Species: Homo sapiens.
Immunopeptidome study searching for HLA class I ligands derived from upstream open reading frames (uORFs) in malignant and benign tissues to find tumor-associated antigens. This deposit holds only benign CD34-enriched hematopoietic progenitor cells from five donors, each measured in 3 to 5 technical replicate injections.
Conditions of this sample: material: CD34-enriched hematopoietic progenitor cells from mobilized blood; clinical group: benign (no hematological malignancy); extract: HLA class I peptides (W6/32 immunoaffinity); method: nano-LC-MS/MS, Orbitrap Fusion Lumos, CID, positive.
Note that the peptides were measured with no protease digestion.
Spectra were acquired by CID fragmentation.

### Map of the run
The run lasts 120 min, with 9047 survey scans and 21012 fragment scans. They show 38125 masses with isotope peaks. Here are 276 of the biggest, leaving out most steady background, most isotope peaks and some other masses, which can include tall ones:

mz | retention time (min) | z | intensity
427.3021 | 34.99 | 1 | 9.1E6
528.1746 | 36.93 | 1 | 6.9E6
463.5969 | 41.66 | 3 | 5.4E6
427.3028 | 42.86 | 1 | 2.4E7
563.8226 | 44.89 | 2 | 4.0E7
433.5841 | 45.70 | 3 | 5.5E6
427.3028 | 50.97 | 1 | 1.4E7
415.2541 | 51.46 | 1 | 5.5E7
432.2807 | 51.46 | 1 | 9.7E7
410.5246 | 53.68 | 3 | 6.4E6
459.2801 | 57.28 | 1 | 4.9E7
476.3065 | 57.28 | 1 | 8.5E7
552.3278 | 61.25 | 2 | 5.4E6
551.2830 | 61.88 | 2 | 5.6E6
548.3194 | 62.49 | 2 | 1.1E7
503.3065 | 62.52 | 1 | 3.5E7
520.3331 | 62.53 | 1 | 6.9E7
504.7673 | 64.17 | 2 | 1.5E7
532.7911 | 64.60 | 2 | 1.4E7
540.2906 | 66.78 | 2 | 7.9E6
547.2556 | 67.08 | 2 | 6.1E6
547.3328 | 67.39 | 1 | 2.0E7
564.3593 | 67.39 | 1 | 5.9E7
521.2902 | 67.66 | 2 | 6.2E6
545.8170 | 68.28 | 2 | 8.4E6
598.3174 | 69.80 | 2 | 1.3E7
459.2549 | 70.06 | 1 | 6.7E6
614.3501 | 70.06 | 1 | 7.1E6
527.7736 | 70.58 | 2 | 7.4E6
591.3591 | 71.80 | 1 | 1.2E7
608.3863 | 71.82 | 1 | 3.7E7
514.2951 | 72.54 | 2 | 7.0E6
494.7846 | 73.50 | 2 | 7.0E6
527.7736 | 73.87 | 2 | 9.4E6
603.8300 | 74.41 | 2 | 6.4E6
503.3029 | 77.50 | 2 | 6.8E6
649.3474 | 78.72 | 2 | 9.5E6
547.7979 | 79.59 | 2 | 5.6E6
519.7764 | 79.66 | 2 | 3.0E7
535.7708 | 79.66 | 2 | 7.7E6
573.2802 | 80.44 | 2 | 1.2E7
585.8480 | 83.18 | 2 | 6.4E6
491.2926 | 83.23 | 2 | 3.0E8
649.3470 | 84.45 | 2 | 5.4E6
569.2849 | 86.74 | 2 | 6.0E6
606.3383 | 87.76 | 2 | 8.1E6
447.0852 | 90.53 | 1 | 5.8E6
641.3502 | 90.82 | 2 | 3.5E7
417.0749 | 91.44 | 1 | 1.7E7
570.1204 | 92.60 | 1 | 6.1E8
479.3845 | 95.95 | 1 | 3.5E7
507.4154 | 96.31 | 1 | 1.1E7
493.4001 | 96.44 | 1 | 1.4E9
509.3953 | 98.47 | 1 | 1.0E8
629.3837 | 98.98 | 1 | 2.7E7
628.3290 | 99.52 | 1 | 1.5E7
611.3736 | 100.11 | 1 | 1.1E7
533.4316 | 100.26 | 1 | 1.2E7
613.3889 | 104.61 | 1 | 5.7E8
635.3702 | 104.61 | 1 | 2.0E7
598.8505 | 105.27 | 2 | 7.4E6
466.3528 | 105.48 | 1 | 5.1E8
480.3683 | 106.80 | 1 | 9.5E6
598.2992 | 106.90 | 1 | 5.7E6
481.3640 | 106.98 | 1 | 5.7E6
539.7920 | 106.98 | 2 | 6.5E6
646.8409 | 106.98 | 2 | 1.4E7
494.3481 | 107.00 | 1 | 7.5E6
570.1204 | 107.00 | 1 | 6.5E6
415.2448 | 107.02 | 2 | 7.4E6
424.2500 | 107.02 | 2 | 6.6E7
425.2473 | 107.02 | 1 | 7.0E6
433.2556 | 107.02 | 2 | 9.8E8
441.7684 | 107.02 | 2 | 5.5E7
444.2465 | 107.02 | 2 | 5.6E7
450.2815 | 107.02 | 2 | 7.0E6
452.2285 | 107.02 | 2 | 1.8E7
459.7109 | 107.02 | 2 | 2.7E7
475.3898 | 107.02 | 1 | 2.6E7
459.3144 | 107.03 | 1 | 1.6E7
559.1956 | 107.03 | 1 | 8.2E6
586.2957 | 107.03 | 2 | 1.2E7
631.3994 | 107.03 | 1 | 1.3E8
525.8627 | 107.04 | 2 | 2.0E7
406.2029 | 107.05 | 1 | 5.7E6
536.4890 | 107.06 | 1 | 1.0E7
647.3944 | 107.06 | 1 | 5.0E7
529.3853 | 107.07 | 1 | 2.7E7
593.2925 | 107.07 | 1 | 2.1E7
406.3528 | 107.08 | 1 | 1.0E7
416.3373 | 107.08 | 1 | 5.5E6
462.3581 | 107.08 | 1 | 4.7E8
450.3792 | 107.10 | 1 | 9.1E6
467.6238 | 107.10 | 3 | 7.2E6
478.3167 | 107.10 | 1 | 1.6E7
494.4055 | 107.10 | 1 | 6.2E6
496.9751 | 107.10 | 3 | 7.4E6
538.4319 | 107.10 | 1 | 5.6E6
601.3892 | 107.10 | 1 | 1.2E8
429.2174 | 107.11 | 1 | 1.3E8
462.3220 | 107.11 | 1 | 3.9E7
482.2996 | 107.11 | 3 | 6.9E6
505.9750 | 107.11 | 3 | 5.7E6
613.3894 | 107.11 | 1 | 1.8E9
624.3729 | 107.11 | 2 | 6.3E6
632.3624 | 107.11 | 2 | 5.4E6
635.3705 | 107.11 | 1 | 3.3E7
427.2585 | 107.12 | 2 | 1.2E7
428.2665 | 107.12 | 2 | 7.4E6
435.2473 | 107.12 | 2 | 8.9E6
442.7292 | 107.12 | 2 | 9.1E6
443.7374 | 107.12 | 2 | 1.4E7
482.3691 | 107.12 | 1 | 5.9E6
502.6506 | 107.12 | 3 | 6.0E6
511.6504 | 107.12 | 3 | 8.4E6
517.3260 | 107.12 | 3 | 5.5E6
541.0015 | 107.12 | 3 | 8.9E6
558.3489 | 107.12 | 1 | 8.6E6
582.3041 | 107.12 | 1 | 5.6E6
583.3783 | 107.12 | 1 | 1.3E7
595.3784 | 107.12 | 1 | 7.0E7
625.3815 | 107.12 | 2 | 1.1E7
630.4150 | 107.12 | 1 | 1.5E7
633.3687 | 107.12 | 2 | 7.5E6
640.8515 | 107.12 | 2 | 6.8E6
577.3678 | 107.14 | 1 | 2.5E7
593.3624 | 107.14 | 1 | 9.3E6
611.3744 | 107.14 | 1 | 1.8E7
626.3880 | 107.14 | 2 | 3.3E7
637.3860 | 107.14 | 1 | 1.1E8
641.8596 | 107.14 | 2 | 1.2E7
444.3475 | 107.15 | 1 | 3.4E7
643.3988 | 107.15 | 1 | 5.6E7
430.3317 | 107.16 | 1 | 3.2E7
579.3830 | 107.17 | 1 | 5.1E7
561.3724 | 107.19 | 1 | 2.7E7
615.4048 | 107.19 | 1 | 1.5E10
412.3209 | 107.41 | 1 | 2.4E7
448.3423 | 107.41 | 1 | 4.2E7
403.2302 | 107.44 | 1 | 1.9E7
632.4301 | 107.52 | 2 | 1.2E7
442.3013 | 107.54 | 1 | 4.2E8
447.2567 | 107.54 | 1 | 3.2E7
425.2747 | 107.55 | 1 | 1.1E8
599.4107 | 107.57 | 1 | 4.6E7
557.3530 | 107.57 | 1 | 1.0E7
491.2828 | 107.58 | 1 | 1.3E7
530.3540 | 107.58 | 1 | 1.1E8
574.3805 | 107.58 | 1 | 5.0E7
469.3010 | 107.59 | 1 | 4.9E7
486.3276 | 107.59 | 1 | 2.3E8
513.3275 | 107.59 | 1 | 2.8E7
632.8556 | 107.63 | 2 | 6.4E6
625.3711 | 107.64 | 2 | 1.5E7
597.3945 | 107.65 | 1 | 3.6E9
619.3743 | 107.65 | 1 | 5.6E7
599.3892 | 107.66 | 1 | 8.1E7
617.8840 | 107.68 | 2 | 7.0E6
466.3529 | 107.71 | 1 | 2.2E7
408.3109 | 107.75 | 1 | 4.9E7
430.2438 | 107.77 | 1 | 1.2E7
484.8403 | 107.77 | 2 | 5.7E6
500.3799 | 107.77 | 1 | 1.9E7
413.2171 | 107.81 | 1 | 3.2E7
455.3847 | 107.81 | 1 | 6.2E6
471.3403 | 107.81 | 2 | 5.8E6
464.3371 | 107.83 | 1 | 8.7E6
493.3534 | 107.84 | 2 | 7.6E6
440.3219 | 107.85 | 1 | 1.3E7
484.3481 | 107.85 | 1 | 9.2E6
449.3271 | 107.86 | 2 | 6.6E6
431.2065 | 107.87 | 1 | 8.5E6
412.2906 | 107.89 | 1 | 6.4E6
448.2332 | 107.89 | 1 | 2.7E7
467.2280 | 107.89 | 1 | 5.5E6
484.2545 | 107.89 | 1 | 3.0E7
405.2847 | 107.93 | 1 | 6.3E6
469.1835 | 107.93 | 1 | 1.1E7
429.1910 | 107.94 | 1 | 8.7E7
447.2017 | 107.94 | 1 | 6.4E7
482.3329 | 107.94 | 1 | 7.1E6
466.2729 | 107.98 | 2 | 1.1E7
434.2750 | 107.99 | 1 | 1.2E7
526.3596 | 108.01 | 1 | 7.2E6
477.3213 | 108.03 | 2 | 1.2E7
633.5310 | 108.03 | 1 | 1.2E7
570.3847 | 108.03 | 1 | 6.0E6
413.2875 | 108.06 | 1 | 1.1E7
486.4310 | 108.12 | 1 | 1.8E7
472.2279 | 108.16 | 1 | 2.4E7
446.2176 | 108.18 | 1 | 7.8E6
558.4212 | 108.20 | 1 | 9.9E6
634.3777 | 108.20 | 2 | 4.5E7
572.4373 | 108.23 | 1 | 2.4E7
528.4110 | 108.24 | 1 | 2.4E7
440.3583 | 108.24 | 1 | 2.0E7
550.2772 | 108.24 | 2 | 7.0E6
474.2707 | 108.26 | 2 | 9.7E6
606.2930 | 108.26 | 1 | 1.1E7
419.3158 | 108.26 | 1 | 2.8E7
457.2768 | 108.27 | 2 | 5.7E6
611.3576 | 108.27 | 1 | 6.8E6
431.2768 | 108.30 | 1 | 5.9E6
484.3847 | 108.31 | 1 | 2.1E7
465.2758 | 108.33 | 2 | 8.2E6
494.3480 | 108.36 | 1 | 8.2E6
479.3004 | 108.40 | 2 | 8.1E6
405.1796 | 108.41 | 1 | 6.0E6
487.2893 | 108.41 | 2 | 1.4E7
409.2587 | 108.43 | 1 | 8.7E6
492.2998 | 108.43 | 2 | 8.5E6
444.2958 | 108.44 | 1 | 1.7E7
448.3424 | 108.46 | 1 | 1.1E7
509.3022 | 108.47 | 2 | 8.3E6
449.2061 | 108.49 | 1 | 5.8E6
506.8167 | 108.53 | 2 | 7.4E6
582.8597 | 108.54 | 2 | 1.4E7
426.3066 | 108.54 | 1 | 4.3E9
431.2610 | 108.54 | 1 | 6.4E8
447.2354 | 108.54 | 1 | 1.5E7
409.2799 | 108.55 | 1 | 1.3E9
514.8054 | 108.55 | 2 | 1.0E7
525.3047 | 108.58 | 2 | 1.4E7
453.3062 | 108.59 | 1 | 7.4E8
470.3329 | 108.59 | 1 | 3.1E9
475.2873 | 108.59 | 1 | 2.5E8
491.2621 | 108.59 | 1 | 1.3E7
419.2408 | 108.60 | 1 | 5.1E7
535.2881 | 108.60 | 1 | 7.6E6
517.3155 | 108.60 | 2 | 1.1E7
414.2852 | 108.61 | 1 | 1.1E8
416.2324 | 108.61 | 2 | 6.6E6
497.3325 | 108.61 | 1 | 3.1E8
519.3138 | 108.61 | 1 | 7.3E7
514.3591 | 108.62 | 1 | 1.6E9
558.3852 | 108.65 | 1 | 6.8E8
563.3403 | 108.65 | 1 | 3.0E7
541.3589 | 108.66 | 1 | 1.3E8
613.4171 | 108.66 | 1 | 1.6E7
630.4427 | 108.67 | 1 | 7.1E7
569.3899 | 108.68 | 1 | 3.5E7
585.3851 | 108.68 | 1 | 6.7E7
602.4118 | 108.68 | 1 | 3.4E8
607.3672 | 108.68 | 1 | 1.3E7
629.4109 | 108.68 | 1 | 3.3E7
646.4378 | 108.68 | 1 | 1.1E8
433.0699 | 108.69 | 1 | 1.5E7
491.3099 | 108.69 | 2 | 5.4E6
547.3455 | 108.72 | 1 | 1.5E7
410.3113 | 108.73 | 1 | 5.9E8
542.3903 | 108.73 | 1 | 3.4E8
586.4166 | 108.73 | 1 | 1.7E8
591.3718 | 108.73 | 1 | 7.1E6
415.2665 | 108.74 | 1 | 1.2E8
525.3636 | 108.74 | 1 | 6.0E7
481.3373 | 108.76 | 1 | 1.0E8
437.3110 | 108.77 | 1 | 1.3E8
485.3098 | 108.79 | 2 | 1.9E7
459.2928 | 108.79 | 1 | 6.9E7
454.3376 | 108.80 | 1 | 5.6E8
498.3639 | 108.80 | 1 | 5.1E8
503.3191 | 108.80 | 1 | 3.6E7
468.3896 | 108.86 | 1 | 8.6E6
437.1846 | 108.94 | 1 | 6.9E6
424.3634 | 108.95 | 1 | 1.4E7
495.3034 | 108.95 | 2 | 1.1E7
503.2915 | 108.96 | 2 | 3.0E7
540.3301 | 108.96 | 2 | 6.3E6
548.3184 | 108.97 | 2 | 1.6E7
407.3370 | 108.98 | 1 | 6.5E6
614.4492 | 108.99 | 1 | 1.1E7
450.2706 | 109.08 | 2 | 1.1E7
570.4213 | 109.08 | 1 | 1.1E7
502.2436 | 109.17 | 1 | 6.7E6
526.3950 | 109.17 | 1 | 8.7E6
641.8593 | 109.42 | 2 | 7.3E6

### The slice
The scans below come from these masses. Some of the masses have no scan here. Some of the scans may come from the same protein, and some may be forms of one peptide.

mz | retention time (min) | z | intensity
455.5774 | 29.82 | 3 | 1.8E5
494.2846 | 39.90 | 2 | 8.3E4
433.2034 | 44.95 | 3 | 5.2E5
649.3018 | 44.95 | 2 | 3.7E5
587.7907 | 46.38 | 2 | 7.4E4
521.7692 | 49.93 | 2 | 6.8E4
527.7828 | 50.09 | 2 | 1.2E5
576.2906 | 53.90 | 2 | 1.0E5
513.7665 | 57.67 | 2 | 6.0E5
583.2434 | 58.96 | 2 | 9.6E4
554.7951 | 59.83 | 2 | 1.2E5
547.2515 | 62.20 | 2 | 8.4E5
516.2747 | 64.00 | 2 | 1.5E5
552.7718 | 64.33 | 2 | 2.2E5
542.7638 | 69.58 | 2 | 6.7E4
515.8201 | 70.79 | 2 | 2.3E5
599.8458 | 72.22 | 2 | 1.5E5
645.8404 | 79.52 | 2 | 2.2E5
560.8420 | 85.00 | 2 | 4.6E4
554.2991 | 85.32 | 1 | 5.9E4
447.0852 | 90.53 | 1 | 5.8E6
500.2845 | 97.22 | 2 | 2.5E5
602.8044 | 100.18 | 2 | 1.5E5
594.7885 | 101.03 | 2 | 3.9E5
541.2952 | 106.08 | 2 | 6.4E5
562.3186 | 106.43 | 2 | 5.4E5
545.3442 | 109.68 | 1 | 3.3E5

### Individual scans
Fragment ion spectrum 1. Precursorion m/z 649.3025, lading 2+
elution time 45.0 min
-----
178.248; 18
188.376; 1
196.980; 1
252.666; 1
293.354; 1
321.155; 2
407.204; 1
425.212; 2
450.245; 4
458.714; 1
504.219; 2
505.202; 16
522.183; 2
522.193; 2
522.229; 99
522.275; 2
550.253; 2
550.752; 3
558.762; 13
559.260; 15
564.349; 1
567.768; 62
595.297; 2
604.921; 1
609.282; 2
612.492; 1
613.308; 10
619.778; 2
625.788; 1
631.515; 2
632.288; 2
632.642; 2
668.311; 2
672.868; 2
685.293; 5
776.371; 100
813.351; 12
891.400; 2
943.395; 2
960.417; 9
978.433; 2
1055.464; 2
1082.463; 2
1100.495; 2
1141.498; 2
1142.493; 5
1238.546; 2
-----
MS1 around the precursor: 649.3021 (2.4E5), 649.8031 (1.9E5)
Ranked matches:
#1 RSYDYQFRY | confident, 99%
From: WD and tetratricopeptide repeats protein 1 (WDTC1, Q8N5D0)
What each peak is:
| m/z | ion |
|---|---|
| 321.155 | y2-NH3 |
| 407.204 | b3 |
| 504.219 | b4-H2O |
| 505.202 | b4-NH3 |
| 522.229 | b4 |
| 550.253 | b8-NH3^2 |
| 550.752 | b8-NH3^2 iso1 |
| 558.762 | b8^2 |
| 559.260 | b8^2 iso1 |
| 595.297 | y4-H2O |
| 613.308 | y4 |
| 685.293 | b5 |
| 776.371 | y5 |
| 813.351 | b6 |
| 891.400 | y6 |
| 943.395 | b7-NH3 |
| 960.417 | b7 |
| 1141.498 | y8 |

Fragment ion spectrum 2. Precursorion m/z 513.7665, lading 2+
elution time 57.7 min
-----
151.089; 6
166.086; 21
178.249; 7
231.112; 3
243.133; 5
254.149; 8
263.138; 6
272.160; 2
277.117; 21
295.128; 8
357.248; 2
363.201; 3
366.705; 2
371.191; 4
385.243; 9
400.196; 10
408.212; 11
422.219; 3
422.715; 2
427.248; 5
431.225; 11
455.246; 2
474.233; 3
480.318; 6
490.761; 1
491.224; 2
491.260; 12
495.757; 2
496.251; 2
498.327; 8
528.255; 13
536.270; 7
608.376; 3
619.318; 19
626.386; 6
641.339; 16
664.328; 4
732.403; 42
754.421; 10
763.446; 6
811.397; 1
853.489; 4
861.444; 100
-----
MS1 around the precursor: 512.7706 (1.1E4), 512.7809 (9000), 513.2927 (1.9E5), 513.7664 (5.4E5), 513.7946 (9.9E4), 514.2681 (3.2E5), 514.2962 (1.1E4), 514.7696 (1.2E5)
Ranked matches:
#1 KSFQGALEF | confident, 99%
From: ATP-binding cassette sub-family B member 10, mitochondrial (ABCB10, Q9NRK6)
What each peak is:
| m/z | ion |
|---|---|
| 166.086 | y1 |
| 243.133 | LE internal |
| 277.117 | y2-H2O |
| 295.128 | y2 |
| 363.201 | b3 |
| 366.705 | b7^2 |
| 371.191 | GALE internal |
| 408.212 | y3 |
| 422.219 | b8-H2O^2 |
| 422.715 | b8-NH3^2 |
| 431.225 | b8^2 |
| 474.233 | b4-NH3 |
| 491.260 | b4 |
| 536.270 | y5 |
| 619.318 | b6 |
| 664.328 | y6 |
| 732.403 | b7 |
| 811.397 | y7 |
| 861.444 | b8 |

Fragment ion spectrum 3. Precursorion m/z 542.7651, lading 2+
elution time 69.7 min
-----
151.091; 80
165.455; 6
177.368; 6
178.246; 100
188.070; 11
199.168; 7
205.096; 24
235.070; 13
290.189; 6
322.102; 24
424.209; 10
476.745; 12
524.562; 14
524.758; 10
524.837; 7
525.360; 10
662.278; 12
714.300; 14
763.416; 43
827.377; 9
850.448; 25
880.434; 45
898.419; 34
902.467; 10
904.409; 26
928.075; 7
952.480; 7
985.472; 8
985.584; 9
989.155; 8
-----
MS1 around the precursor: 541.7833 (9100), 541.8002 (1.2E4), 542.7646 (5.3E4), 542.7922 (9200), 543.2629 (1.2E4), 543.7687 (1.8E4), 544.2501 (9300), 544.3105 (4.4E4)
Ranked matches:
#1 VSAIAHWDW | confident, 99%
From: Importin-9 (IPO9, Q96P70)
What each peak is:
| m/z | ion |
|---|---|
| 205.096 | y1 |
| 714.300 | y5 |
| 827.377 | y6 |
| 880.434 | b8 |
| 898.419 | y7 |
| 985.472 | y8 |

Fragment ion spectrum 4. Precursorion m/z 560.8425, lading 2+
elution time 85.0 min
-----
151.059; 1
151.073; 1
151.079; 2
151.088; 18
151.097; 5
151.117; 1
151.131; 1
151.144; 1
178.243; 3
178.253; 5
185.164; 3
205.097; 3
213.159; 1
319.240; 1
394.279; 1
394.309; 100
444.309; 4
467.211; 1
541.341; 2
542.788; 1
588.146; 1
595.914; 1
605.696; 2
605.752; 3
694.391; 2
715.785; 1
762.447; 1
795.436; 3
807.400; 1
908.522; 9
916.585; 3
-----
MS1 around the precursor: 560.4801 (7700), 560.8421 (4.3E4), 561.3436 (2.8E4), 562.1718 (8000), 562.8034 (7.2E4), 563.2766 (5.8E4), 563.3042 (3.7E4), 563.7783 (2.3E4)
Ranked matches:
#1 LVITTKIFW | fairly confident, 90%
From: Voltage-gated potassium channel subunit beta-2 (KCNAB2, Q13303)
What each peak is:
| m/z | ion |
|---|---|
| 185.164 | a2 |
| 205.097 | y1 |
| 213.159 | b2 |
| 694.391 | y5 |
| 795.436 | y6 |
| 908.522 | y7 |
| 916.585 | b8 |

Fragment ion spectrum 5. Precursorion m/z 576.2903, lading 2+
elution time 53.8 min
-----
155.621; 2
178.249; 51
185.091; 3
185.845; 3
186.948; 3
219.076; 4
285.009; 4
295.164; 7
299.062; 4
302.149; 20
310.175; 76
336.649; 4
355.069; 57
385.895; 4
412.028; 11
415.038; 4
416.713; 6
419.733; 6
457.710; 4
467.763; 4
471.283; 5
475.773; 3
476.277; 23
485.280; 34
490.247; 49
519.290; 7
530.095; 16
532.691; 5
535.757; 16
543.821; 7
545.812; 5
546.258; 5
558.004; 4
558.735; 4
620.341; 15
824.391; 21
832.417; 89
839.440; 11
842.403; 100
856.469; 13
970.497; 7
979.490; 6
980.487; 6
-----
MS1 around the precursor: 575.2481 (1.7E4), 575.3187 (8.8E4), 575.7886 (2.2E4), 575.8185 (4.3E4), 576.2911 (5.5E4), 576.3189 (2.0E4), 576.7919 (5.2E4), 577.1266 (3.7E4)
Ranked matches:
#1 ATFPDPNVKY | confident, 99%
From: Upstream stimulatory factor 1 (USF1, P22415)
What each peak is:
| m/z | ion |
|---|---|
| 302.149 | b3-H2O |
| 310.175 | y2 |
| 416.713 | y7^2 |
| 490.247 | y8^2 |
| 620.341 | y5 |
| 824.391 | b8-H2O |
| 832.417 | y7 |
| 842.403 | b8 |
| 970.497 | b9 |
| 979.490 | y8 |
| 980.487 | y8 iso1 |

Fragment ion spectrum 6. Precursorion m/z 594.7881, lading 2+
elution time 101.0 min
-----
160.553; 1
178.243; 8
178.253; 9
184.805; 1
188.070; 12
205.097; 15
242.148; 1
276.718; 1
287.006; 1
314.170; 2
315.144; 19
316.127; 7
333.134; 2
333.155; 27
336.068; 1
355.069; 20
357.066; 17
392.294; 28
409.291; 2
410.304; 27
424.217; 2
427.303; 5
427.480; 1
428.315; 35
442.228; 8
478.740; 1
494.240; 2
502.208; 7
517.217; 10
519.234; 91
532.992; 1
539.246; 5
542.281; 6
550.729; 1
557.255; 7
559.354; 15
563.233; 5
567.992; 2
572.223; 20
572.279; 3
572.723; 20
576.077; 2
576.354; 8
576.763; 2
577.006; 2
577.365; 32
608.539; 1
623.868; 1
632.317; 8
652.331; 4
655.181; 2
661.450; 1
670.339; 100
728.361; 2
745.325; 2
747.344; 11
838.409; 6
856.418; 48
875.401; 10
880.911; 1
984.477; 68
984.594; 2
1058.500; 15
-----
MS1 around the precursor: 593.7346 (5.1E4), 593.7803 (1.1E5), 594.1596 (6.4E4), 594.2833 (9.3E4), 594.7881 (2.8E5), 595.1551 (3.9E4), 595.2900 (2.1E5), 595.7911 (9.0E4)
Ranked matches:
#1 EAIQDLWQW | confident, 99%
From: Nucleophosmin (NPM1, P06748)
What each peak is:
| m/z | ion |
|---|---|
| 205.097 | y1 |
| 242.148 | IQ internal |
| 314.170 | b3 |
| 315.144 | y2-H2O |
| 316.127 | y2-NH3 |
| 333.155 | y2 |
| 424.217 | b4-H2O |
| 442.228 | b4 |
| 502.208 | y3-NH3 |
| 519.234 | y3 |
| 539.246 | b5-H2O |
| 557.255 | b5 |
| 632.317 | y4 |
| 652.331 | b6-H2O |
| 670.339 | b6 |
| 747.344 | y5 |
| 838.409 | b7-H2O |
| 856.418 | b7 |
| 875.401 | y6 |
| 984.477 | b8 |

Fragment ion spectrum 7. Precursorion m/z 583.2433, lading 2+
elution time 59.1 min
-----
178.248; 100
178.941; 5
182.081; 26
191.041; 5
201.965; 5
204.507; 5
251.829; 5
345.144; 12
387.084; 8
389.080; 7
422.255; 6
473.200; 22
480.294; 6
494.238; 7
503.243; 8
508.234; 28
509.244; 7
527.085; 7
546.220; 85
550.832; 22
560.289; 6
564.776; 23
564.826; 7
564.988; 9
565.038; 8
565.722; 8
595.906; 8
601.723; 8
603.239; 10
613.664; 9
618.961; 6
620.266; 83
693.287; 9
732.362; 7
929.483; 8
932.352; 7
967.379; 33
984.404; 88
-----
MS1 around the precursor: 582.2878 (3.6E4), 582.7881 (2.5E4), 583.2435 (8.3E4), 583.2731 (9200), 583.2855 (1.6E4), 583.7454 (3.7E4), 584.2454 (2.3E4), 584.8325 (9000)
Ranked matches:
#1 VSDGNFSNYY | fairly confident, 90%
From: Terminal nucleotidyltransferase 5C (TENT5C, Q5VWP2)
What each peak is:
| m/z | ion |
|---|---|
| 182.081 | y1 |
| 345.144 | y2 |
| 473.200 | b5 |
| 546.220 | y4 |
| 603.239 | b6-NH3 |
| 620.266 | b6 |
| 693.287 | y5 |
| 967.379 | b9-NH3 |
| 984.404 | b9 |

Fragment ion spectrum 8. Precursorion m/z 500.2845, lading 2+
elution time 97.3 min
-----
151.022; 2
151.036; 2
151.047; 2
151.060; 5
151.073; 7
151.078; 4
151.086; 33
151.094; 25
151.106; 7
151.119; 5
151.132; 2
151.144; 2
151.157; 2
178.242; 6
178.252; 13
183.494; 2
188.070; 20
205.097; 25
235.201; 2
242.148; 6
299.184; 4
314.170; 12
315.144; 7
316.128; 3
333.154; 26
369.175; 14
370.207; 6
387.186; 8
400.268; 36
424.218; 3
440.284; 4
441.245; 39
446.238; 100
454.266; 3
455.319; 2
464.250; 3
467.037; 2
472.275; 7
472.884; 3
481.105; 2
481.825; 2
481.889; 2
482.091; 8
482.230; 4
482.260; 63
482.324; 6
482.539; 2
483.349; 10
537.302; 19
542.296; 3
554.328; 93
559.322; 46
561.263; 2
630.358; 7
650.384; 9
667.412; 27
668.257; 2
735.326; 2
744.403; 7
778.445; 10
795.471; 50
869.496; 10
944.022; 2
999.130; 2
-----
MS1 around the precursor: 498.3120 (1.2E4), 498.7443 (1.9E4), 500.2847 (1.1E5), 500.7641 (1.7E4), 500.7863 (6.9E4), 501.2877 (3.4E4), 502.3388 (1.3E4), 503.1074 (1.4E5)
Ranked matches:
#1 AALNALLQW | confident, 99%
From: 3 beta-hydroxysteroid dehydrogenase type 7 (HSD3B7, Q9H2F3)
What each peak is:
| m/z | ion |
|---|---|
| 205.097 | y1 |
| 242.148 | LQ internal |
| 315.144 | y2-H2O |
| 316.128 | y2-NH3 |
| 333.154 | y2 |
| 370.207 | b4 |
| 424.218 | b5-NH3 |
| 441.245 | b5 |
| 446.238 | y3 |
| 537.302 | b6-NH3 |
| 542.296 | y4-NH3 |
| 554.328 | b6 |
| 559.322 | y4 |
| 630.358 | y5 |
| 650.384 | b7-NH3 |
| 667.412 | b7 |
| 744.403 | y6 |
| 778.445 | b8-NH3 |
| 795.471 | b8 |

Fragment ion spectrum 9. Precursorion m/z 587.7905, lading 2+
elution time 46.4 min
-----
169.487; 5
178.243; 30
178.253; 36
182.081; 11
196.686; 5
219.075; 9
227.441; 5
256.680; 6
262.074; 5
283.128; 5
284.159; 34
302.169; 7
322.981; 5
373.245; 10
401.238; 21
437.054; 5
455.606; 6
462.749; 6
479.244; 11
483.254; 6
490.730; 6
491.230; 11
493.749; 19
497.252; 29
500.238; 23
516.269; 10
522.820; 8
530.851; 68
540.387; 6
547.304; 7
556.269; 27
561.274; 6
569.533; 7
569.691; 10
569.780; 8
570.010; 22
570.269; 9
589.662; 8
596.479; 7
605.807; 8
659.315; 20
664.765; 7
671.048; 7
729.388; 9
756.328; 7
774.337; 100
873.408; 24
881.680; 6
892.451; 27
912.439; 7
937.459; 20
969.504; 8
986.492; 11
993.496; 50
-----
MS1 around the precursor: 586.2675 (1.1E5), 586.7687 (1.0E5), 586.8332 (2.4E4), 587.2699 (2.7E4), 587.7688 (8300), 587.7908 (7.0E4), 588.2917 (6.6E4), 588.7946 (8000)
Ranked matches:
#1 STLVDGRYTY | confident, 99%
From: Ubiquitin carboxyl-terminal hydrolase 24 (USP24, Q9UPU5)
What each peak is:
| m/z | ion |
|---|---|
| 182.081 | y1 |
| 283.128 | y2 |
| 284.159 | b3-H2O |
| 302.169 | b3 |
| 373.245 | a4 |
| 401.238 | b4 |
| 493.749 | y8^2 |
| 497.252 | b9^2 |
| 516.269 | b5 |
| 659.315 | y5 |
| 729.388 | b7 |
| 756.328 | y6-H2O |
| 774.337 | y6 |
| 873.408 | y7 |
| 892.451 | b8 |
| 986.492 | y8 |
| 993.496 | b9 |

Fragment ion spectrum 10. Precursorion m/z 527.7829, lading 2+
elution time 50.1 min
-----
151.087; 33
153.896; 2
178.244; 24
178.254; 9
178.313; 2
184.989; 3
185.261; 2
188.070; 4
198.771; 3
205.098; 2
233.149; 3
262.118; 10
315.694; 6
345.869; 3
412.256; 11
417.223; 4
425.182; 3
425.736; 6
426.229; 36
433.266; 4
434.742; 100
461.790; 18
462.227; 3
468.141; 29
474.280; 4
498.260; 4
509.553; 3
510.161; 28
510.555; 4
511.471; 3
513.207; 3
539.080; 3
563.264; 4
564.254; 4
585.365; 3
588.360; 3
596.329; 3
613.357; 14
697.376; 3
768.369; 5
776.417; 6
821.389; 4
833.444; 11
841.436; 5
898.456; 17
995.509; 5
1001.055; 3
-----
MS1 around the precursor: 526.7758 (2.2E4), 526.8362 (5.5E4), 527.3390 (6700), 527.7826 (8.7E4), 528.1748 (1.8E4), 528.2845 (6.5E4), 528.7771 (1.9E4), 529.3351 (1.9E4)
Ranked matches:
#1 RGFIRYGW | confident, 99%
From: Complex I assembly factor TIMMDC1, mitochondrial (TIMMDC1, Q9NPL8)
What each peak is:
| m/z | ion |
|---|---|
| 205.098 | y1 |
| 262.118 | y2 |
| 315.694 | b5^2 |
| 417.223 | b7-NH3^2 |
| 425.182 | y3 |
| 425.736 | b7^2 |
| 474.280 | b4 |
| 564.254 | y4-NH3 |
| 613.357 | b5-NH3 |
| 776.417 | b6-NH3 |
| 833.444 | b7-NH3 |
| 841.436 | y6 |
| 898.456 | y7 |

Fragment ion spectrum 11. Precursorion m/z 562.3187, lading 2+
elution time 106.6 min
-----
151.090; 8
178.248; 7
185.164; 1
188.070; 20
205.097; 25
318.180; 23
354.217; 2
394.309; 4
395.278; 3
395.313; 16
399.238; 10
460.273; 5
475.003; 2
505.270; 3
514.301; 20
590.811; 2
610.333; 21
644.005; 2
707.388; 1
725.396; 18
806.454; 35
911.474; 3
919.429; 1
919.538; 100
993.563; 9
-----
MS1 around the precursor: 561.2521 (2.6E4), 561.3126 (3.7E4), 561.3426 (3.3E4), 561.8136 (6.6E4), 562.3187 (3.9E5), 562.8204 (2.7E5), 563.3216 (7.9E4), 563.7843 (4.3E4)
Ranked matches:
#1 VIWPNPVIW | confident, 99%
From: Melanoma-associated antigen D1 (MAGED1, Q9Y5V3)
What each peak is:
| m/z | ion |
|---|---|
| 185.164 | a2 |
| 205.097 | y1 |
| 318.180 | y2 |
| 399.238 | b3 |
| 514.301 | y4 |
| 610.333 | b5 |
| 707.388 | b6 |
| 725.396 | y6 |
| 806.454 | b7 |
| 911.474 | y7 |
| 919.538 | b8 |

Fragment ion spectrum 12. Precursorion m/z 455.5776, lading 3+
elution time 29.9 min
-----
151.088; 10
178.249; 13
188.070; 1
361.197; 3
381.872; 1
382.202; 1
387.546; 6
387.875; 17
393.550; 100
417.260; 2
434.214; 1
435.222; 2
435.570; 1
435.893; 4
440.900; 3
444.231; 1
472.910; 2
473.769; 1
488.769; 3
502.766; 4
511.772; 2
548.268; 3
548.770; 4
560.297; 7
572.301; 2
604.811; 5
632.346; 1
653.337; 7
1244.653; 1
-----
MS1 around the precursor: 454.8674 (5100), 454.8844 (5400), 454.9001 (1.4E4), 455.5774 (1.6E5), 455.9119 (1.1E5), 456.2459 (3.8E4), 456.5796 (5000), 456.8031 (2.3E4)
Ranked matches:
#1 RIFTNSRERW | fairly confident, 90%
From: T-cell acute lymphocytic leukemia protein 1 (TAL1, P17542)
What each peak is:
| m/z | ion |
|---|---|
| 361.197 | y2 |
| 417.260 | b3 |
| 502.766 | b8^2 |
| 548.268 | y8^2 |
| 548.770 | y8^2 iso1 |
| 572.301 | b9-NH3^2 |
| 604.811 | y9^2 |
| 632.346 | b5 |

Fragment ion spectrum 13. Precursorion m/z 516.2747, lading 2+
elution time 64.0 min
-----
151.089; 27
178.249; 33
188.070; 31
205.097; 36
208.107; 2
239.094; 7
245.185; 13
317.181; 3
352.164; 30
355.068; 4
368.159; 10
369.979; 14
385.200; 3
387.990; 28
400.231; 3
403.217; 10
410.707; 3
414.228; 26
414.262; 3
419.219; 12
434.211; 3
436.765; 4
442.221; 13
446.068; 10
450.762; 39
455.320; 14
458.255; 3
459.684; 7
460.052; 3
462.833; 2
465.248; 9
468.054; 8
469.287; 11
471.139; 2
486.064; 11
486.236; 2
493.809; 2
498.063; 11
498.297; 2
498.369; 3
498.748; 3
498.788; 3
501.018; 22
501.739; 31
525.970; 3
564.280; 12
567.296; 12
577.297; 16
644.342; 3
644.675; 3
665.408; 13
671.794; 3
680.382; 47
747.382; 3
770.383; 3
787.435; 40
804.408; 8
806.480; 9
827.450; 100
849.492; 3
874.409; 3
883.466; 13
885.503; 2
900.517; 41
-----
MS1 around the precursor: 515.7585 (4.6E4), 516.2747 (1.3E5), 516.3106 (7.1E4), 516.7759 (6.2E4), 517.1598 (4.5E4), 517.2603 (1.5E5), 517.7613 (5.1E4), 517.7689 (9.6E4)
Ranked matches:
#1 RAGPGQLFW | confident, 99%
From: RAS protein activator like-3 (RASAL3, Q86YV0)
What each peak is:
| m/z | ion |
|---|---|
| 205.097 | y1 |
| 352.164 | y2 |
| 414.228 | b8^2 |
| 465.248 | y3 |
| 567.296 | b6 |
| 680.382 | b7 |
| 747.382 | y6 |
| 804.408 | y7 |
| 827.450 | b8 |
Further peaks fit a co-eluting peptide: KTSPYPIIL, charge 2, m/z 516.31; its peaks: y2 245.185, b3 317.181, y4 455.320, b5 577.297, b7 787.435, b8 900.517

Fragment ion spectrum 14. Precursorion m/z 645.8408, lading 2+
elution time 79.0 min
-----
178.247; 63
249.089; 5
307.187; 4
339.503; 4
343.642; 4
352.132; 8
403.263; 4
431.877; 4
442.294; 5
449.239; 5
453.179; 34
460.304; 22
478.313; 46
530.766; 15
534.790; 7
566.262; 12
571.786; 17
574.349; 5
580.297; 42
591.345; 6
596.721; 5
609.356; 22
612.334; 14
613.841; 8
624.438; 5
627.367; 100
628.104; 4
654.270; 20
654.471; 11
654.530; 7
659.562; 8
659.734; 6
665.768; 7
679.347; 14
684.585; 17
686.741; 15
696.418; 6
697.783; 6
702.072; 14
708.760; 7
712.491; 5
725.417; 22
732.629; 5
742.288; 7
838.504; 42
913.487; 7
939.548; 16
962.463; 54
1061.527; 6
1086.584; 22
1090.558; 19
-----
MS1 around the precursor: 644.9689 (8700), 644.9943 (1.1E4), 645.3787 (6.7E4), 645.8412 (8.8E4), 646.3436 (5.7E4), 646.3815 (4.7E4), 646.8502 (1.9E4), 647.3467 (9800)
Ranked matches:
#1 SIKGPELLTM[+15.9949]W | confident, 99%
From: Transitional endoplasmic reticulum ATPase (VCP, P55072)
What each peak is:
| m/z | ion |
|---|---|
| 352.132 | y2 |
| 453.179 | y3 |
| 534.790 | b10-H2O^2 |
| 566.262 | y4 |
| 612.334 | b6 |
| 613.841 | precursor-CH4SO^2 |
| 679.347 | y5 |
| 725.417 | b7 |
| 838.504 | b8 |
| 939.548 | b9 |
| 962.463 | y8 |
| 1086.584 | b10 |
| 1090.558 | y9 |

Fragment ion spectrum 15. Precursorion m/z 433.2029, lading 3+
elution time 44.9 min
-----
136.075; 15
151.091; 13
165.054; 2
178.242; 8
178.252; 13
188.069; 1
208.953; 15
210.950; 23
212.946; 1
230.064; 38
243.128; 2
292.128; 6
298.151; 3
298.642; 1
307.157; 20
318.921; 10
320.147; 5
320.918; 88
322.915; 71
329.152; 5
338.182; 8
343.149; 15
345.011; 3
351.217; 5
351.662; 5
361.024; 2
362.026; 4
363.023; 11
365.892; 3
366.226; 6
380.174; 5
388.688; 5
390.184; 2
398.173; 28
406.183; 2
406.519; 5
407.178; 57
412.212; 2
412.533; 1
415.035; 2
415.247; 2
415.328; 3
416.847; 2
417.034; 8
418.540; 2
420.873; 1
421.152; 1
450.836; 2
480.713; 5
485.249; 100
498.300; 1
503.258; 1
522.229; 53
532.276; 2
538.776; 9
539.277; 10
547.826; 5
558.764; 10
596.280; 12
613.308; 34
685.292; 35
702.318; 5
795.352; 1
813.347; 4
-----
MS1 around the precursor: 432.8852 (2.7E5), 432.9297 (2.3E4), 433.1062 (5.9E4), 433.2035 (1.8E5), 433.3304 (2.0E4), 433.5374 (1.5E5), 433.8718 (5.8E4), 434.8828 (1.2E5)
Same neutral mass as scan 1, in a different charge state and at about the same time. The peaks in common include that scan's b4, b5, b6, b8^2 and y4.
Ranked matches:
#1 RSYDYQFRY | confident, 99%
From: WD and tetratricopeptide repeats protein 1 (WDTC1, Q8N5D0)
What each peak is:
| m/z | ion |
|---|---|
| 136.075 | imm Y |
| 243.128 | y3^2 |
| 292.128 | YQ internal |
| 298.642 | y4-NH3^2 |
| 307.157 | y4^2 |
| 338.182 | y2 |
| 343.149 | b5^2 |
| 380.174 | y5-NH3^2 |
| 388.688 | y5^2 |
| 398.173 | b6-H2O^2 |
| 407.178 | b6^2 |
| 480.713 | b7^2 |
| 485.249 | y3 |
| 522.229 | b4 |
| 558.764 | b8^2 |
| 596.280 | y4-NH3 |
| 613.308 | y4 |
| 685.292 | b5 |
| 813.347 | b6 |

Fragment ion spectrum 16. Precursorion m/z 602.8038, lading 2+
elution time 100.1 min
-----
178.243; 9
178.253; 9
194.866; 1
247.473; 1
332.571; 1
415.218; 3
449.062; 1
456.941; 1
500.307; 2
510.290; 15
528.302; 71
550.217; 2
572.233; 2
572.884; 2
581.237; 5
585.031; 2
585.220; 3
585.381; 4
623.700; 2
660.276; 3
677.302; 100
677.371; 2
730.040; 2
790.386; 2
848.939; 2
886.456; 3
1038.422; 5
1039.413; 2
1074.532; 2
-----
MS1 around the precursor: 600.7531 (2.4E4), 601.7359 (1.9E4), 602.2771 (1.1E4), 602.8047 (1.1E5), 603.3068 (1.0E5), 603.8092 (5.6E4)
Ranked matches:
#1 ATIEIPNFNW | fairly confident, 90%
From: Dual specificity protein phosphatase 14 (DUSP14, O95147)
What each peak is:
| m/z | ion |
|---|---|
| 415.218 | b4 |
| 500.307 | a5 |
| 510.290 | b5-H2O |
| 528.302 | b5 |
| 660.276 | y5-NH3 |
| 677.302 | y5 |
| 790.386 | y6 |

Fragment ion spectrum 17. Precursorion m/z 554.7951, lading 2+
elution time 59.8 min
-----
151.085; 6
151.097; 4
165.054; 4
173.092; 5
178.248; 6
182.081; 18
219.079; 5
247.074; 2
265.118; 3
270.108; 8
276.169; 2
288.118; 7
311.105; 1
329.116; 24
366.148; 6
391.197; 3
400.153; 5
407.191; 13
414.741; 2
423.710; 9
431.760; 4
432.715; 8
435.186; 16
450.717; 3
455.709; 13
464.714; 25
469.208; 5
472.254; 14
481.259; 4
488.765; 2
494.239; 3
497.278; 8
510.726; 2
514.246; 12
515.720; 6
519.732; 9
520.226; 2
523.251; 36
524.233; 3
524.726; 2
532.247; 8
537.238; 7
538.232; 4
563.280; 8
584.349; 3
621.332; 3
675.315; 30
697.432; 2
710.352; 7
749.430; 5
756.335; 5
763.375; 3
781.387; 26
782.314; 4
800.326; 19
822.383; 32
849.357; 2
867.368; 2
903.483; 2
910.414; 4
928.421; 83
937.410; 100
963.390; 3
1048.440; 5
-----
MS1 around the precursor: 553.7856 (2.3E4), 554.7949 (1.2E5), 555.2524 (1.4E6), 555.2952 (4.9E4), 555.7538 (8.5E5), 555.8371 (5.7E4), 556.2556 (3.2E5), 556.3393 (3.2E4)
Ranked matches:
#1 DMIKRALDF | fairly confident, 90%
From: Protein arginine N-methyltransferase 7 (PRMT7, Q9NVM4)
What each peak is:
| m/z | ion |
|---|---|
| 219.079 | a2 |
| 247.074 | b2 |
| 414.741 | b7^2 |
| 431.760 | y7^2 |
| 472.254 | b8^2 |
| 488.765 | y8-NH3^2 |
| 497.278 | y8^2 |
| 621.332 | y5 |
| 749.430 | y6 |
Further peaks fit a co-eluting peptide: ATDFKFAM[+15.9949]Y, charge 2, m/z 555.25; its peaks: b2 173.092, y1 182.081, b3 288.118, y2 329.116, y3 400.153, b4 435.186, b5 563.280, y5 675.315, b6 710.352, b7 781.387, y6 822.383, b8 928.421, y7 937.410

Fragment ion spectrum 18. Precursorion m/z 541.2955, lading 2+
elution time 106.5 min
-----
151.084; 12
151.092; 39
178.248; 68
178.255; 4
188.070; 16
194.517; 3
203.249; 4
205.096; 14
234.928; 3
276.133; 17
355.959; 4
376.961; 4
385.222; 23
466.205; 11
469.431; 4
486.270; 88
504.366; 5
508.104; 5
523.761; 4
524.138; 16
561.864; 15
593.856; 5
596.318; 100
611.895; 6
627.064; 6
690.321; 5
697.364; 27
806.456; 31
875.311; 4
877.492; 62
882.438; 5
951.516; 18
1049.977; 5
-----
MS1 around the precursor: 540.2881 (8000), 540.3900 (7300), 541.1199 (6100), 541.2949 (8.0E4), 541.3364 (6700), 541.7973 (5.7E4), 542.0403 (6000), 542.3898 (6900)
Ranked matches:
#1 VVWPNPLAW | confident, 99%
From: Melanoma-associated antigen D1 (MAGED1, Q9Y5V3)
What each peak is:
| m/z | ion |
|---|---|
| 205.096 | y1 |
| 276.133 | y2 |
| 385.222 | b3 |
| 486.270 | y4 |
| 596.318 | b5 |
| 697.364 | y6 |
| 806.456 | b7 |
| 877.492 | b8 |

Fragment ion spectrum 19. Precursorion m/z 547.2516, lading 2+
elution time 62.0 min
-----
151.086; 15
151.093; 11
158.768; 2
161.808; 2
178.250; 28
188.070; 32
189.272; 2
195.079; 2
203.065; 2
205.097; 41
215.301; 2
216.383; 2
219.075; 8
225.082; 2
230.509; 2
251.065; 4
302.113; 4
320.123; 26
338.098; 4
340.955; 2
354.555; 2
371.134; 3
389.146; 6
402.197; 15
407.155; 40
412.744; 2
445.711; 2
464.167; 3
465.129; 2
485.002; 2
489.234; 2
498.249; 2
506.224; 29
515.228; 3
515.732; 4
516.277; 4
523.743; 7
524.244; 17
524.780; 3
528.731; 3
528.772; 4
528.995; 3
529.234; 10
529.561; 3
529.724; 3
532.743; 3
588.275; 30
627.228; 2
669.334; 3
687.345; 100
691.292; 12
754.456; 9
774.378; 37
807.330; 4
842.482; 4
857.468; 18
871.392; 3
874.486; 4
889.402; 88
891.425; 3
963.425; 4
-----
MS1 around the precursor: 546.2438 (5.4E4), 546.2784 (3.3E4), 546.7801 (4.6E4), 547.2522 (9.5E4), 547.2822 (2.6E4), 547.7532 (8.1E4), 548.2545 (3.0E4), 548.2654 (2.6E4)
Ranked matches:
#1 KSADWVSDW | confident, 99%
From: BCL2/adenovirus E1B 19 kDa protein-interacting protein 3-like (BNIP3L, O60238)
What each peak is:
| m/z | ion |
|---|---|
| 203.065 | SD internal |
| 205.097 | y1 |
| 302.113 | y2-H2O |
| 320.123 | y2 |
| 389.146 | y3-H2O |
| 402.197 | b4 |
| 407.155 | y3 |
| 506.224 | y4 |
| 588.275 | b5 |
| 669.334 | b6-H2O |
| 687.345 | b6 |
| 774.378 | b7 |
| 807.330 | y6 |
| 871.392 | b8-H2O |
| 889.402 | b8 |

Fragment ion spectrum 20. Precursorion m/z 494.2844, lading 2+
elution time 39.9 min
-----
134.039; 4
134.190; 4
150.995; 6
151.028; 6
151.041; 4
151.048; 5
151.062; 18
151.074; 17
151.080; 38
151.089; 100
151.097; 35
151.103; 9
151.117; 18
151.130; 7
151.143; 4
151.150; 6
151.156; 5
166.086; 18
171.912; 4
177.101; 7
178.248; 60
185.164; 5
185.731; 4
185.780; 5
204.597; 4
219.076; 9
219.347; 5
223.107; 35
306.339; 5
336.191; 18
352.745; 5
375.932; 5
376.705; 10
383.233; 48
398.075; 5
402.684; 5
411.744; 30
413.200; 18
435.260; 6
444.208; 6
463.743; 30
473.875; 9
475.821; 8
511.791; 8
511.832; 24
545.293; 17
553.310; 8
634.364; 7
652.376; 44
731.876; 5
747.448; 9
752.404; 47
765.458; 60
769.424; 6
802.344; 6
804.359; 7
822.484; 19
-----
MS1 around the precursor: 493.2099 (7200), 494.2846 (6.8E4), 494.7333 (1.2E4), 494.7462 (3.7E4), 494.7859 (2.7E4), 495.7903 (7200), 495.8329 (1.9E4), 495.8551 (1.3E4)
Ranked matches:
#1 KSHTVVIGF | confident, 99%
From: Outer kinetochore KNL1 complex subunit KNL1 (KNL1, Q8NG31)
What each peak is:
| m/z | ion |
|---|---|
| 166.086 | y1 |
| 223.107 | y2 |
| 336.191 | y3 |
| 383.233 | b7^2 |
| 411.744 | b8^2 |
| 435.260 | y4 |
| 553.310 | b5 |
| 634.364 | b6-H2O |
| 652.376 | b6 |
| 747.448 | b7-H2O |
| 765.458 | b7 |
| 822.484 | b8 |

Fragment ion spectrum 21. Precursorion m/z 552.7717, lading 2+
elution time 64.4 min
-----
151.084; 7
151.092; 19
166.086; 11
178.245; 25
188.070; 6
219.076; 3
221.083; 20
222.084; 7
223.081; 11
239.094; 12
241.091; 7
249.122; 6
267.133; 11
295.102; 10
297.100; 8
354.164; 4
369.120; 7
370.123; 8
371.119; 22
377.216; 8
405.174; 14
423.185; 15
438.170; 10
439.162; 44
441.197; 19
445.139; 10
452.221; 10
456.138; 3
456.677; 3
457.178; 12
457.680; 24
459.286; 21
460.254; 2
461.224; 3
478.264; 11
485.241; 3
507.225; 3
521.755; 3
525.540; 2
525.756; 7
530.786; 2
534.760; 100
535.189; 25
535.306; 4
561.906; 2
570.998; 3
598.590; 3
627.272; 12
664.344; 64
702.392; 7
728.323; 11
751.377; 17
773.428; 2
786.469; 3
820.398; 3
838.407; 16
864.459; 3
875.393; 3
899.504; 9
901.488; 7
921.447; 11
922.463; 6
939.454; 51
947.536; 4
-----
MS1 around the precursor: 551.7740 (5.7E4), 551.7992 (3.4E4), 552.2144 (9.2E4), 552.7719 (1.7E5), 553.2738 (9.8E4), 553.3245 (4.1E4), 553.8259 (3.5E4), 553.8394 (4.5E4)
Ranked matches:
#1 KTFTWSSTF | confident, 99%
From: Zinc finger protein 57 (ZNF57, Q68EA5)
What each peak is:
| m/z | ion |
|---|---|
| 166.086 | y1 |
| 249.122 | y2-H2O |
| 267.133 | y2 |
| 354.164 | y3 |
| 377.216 | b3 |
| 423.185 | y4-H2O |
| 441.197 | y4 |
| 460.254 | b4-H2O |
| 461.224 | b8-H2O^2 |
| 478.264 | b4 |
| 627.272 | y5 |
| 664.344 | b5 |
| 728.323 | y6 |
| 751.377 | b6 |
| 820.398 | b7-H2O |
| 838.407 | b7 |
| 875.393 | y7 |
| 921.447 | b8-H2O |
| 939.454 | b8 |

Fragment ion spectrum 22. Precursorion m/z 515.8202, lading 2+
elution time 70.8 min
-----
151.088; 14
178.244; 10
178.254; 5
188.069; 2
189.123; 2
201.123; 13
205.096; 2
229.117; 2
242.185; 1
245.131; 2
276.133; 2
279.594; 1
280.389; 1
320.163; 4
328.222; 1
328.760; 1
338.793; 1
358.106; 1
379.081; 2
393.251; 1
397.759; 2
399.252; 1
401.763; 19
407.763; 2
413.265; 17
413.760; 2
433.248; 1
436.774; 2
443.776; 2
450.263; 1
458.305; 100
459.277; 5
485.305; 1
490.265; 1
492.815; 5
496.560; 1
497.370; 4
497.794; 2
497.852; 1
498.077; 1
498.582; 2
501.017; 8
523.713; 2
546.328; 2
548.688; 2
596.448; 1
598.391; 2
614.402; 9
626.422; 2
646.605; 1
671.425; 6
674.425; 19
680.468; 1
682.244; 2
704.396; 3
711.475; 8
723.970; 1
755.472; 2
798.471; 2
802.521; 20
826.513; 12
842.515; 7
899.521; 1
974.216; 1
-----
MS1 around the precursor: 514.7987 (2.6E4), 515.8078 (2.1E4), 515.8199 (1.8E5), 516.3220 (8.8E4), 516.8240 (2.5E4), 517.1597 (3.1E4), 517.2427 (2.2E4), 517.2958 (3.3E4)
Ranked matches:
#1 DIKKIIMGL | confident, 99%
From: Nuclear cap-binding protein subunit 2 (NCBP2, P52298)
What each peak is:
| m/z | ion |
|---|---|
| 189.123 | y2 |
| 201.123 | a2 |
| 229.117 | b2 |
| 242.185 | IK internal |
| 245.131 | IM internal |
| 320.163 | y3 |
| 393.251 | y7-NH3^2 |
| 401.763 | y7^2 |
| 433.248 | y4 |
| 458.305 | y8^2 |
| 485.305 | b4 |
| 546.328 | y5 |
| 598.391 | b5 |
| 674.425 | y6 |
| 711.475 | b6 |
| 802.521 | y7 |
| 842.515 | b7 |

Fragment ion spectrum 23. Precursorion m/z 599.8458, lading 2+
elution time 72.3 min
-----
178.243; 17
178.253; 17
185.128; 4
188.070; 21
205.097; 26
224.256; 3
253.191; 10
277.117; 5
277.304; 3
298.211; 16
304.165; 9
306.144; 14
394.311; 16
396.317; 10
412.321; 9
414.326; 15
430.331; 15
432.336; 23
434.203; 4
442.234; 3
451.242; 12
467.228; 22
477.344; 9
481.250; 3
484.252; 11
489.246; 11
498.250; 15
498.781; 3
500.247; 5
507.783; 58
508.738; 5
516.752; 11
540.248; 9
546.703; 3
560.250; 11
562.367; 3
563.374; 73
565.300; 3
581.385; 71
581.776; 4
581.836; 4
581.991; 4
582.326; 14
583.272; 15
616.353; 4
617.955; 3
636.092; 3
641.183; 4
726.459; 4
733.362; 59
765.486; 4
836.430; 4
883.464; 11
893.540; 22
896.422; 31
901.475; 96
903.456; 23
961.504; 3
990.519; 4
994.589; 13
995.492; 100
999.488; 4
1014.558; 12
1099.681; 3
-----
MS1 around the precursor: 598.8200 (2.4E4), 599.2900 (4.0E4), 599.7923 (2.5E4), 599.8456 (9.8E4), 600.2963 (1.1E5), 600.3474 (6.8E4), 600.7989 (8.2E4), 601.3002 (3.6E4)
Ranked matches:
#1 AILPKELQTW | confident, 99%
From: Zinc finger protein 24 (ZNF24, P17028)
What each peak is:
| m/z | ion |
|---|---|
| 185.128 | b2 |
| 205.097 | y1 |
| 298.211 | b3 |
| 306.144 | y2 |
| 434.203 | y3 |
| 442.234 | y7-H2O^2 |
| 451.242 | y7^2 |
| 498.781 | y8-H2O^2 |
| 507.783 | y8^2 |
| 765.486 | b7 |
| 883.464 | y7-H2O |
| 893.540 | b8 |
| 901.475 | y7 |
| 994.589 | b9 |
| 1014.558 | y8 |

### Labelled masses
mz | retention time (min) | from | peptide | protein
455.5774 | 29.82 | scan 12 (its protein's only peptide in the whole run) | RIFTNSRERW | TAL1 (rests on one peptide)
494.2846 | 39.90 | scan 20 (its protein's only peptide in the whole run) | KSHTVVIGF | KNL1 (rests on one peptide)
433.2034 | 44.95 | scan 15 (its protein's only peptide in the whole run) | RSYDYQFRY | WDTC1 (rests on one peptide)
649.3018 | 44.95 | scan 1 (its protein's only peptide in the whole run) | RSYDYQFRY | WDTC1 (rests on one peptide)
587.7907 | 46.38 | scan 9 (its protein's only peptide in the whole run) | STLVDGRYTY | USP24 (rests on one peptide)
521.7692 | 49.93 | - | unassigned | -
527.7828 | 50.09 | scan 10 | RGFIRYGW | TIMMDC1
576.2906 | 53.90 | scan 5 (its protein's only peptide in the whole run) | ATFPDPNVKY | USF1 (rests on one peptide)
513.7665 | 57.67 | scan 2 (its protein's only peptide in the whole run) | KSFQGALEF | ABCB10 (rests on one peptide)
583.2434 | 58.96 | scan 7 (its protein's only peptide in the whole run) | VSDGNFSNYY | TENT5C (rests on one peptide)
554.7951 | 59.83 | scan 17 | DMIKRALDF | PRMT7
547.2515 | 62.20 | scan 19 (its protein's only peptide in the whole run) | KSADWVSDW | BNIP3L (rests on one peptide)
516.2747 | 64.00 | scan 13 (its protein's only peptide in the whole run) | RAGPGQLFW | RASAL3 (rests on one peptide)
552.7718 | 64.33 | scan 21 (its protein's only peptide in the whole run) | KTFTWSSTF | ZNF57 (rests on one peptide)
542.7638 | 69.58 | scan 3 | VSAIAHWDW | IPO9
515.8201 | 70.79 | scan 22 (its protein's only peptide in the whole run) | DIKKIIMGL | NCBP2 (rests on one peptide)
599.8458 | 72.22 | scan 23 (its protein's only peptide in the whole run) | AILPKELQTW | ZNF24 (rests on one peptide)
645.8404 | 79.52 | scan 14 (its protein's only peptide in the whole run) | SIKGPELLTM[+15.9949]W | VCP (rests on one peptide)
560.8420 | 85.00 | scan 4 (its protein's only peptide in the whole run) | LVITTKIFW | KCNAB2 (rests on one peptide)
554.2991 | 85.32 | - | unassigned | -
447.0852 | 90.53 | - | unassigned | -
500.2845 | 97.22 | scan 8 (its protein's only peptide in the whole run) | AALNALLQW | HSD3B7 (rests on one peptide)
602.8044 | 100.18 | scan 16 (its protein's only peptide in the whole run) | ATIEIPNFNW | DUSP14 (rests on one peptide)
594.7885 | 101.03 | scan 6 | EAIQDLWQW | NPM1
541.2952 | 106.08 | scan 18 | VVWPNPLAW | MAGED1
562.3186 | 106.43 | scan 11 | VIWPNPVIW | MAGED1
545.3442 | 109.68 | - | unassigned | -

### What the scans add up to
- Scans 11 and 18: 2 peptides of Melanoma-associated antigen D1 (MAGED1, Q9Y5V3). These scans cover residues 342-350 and 366-374 of its 778 residues.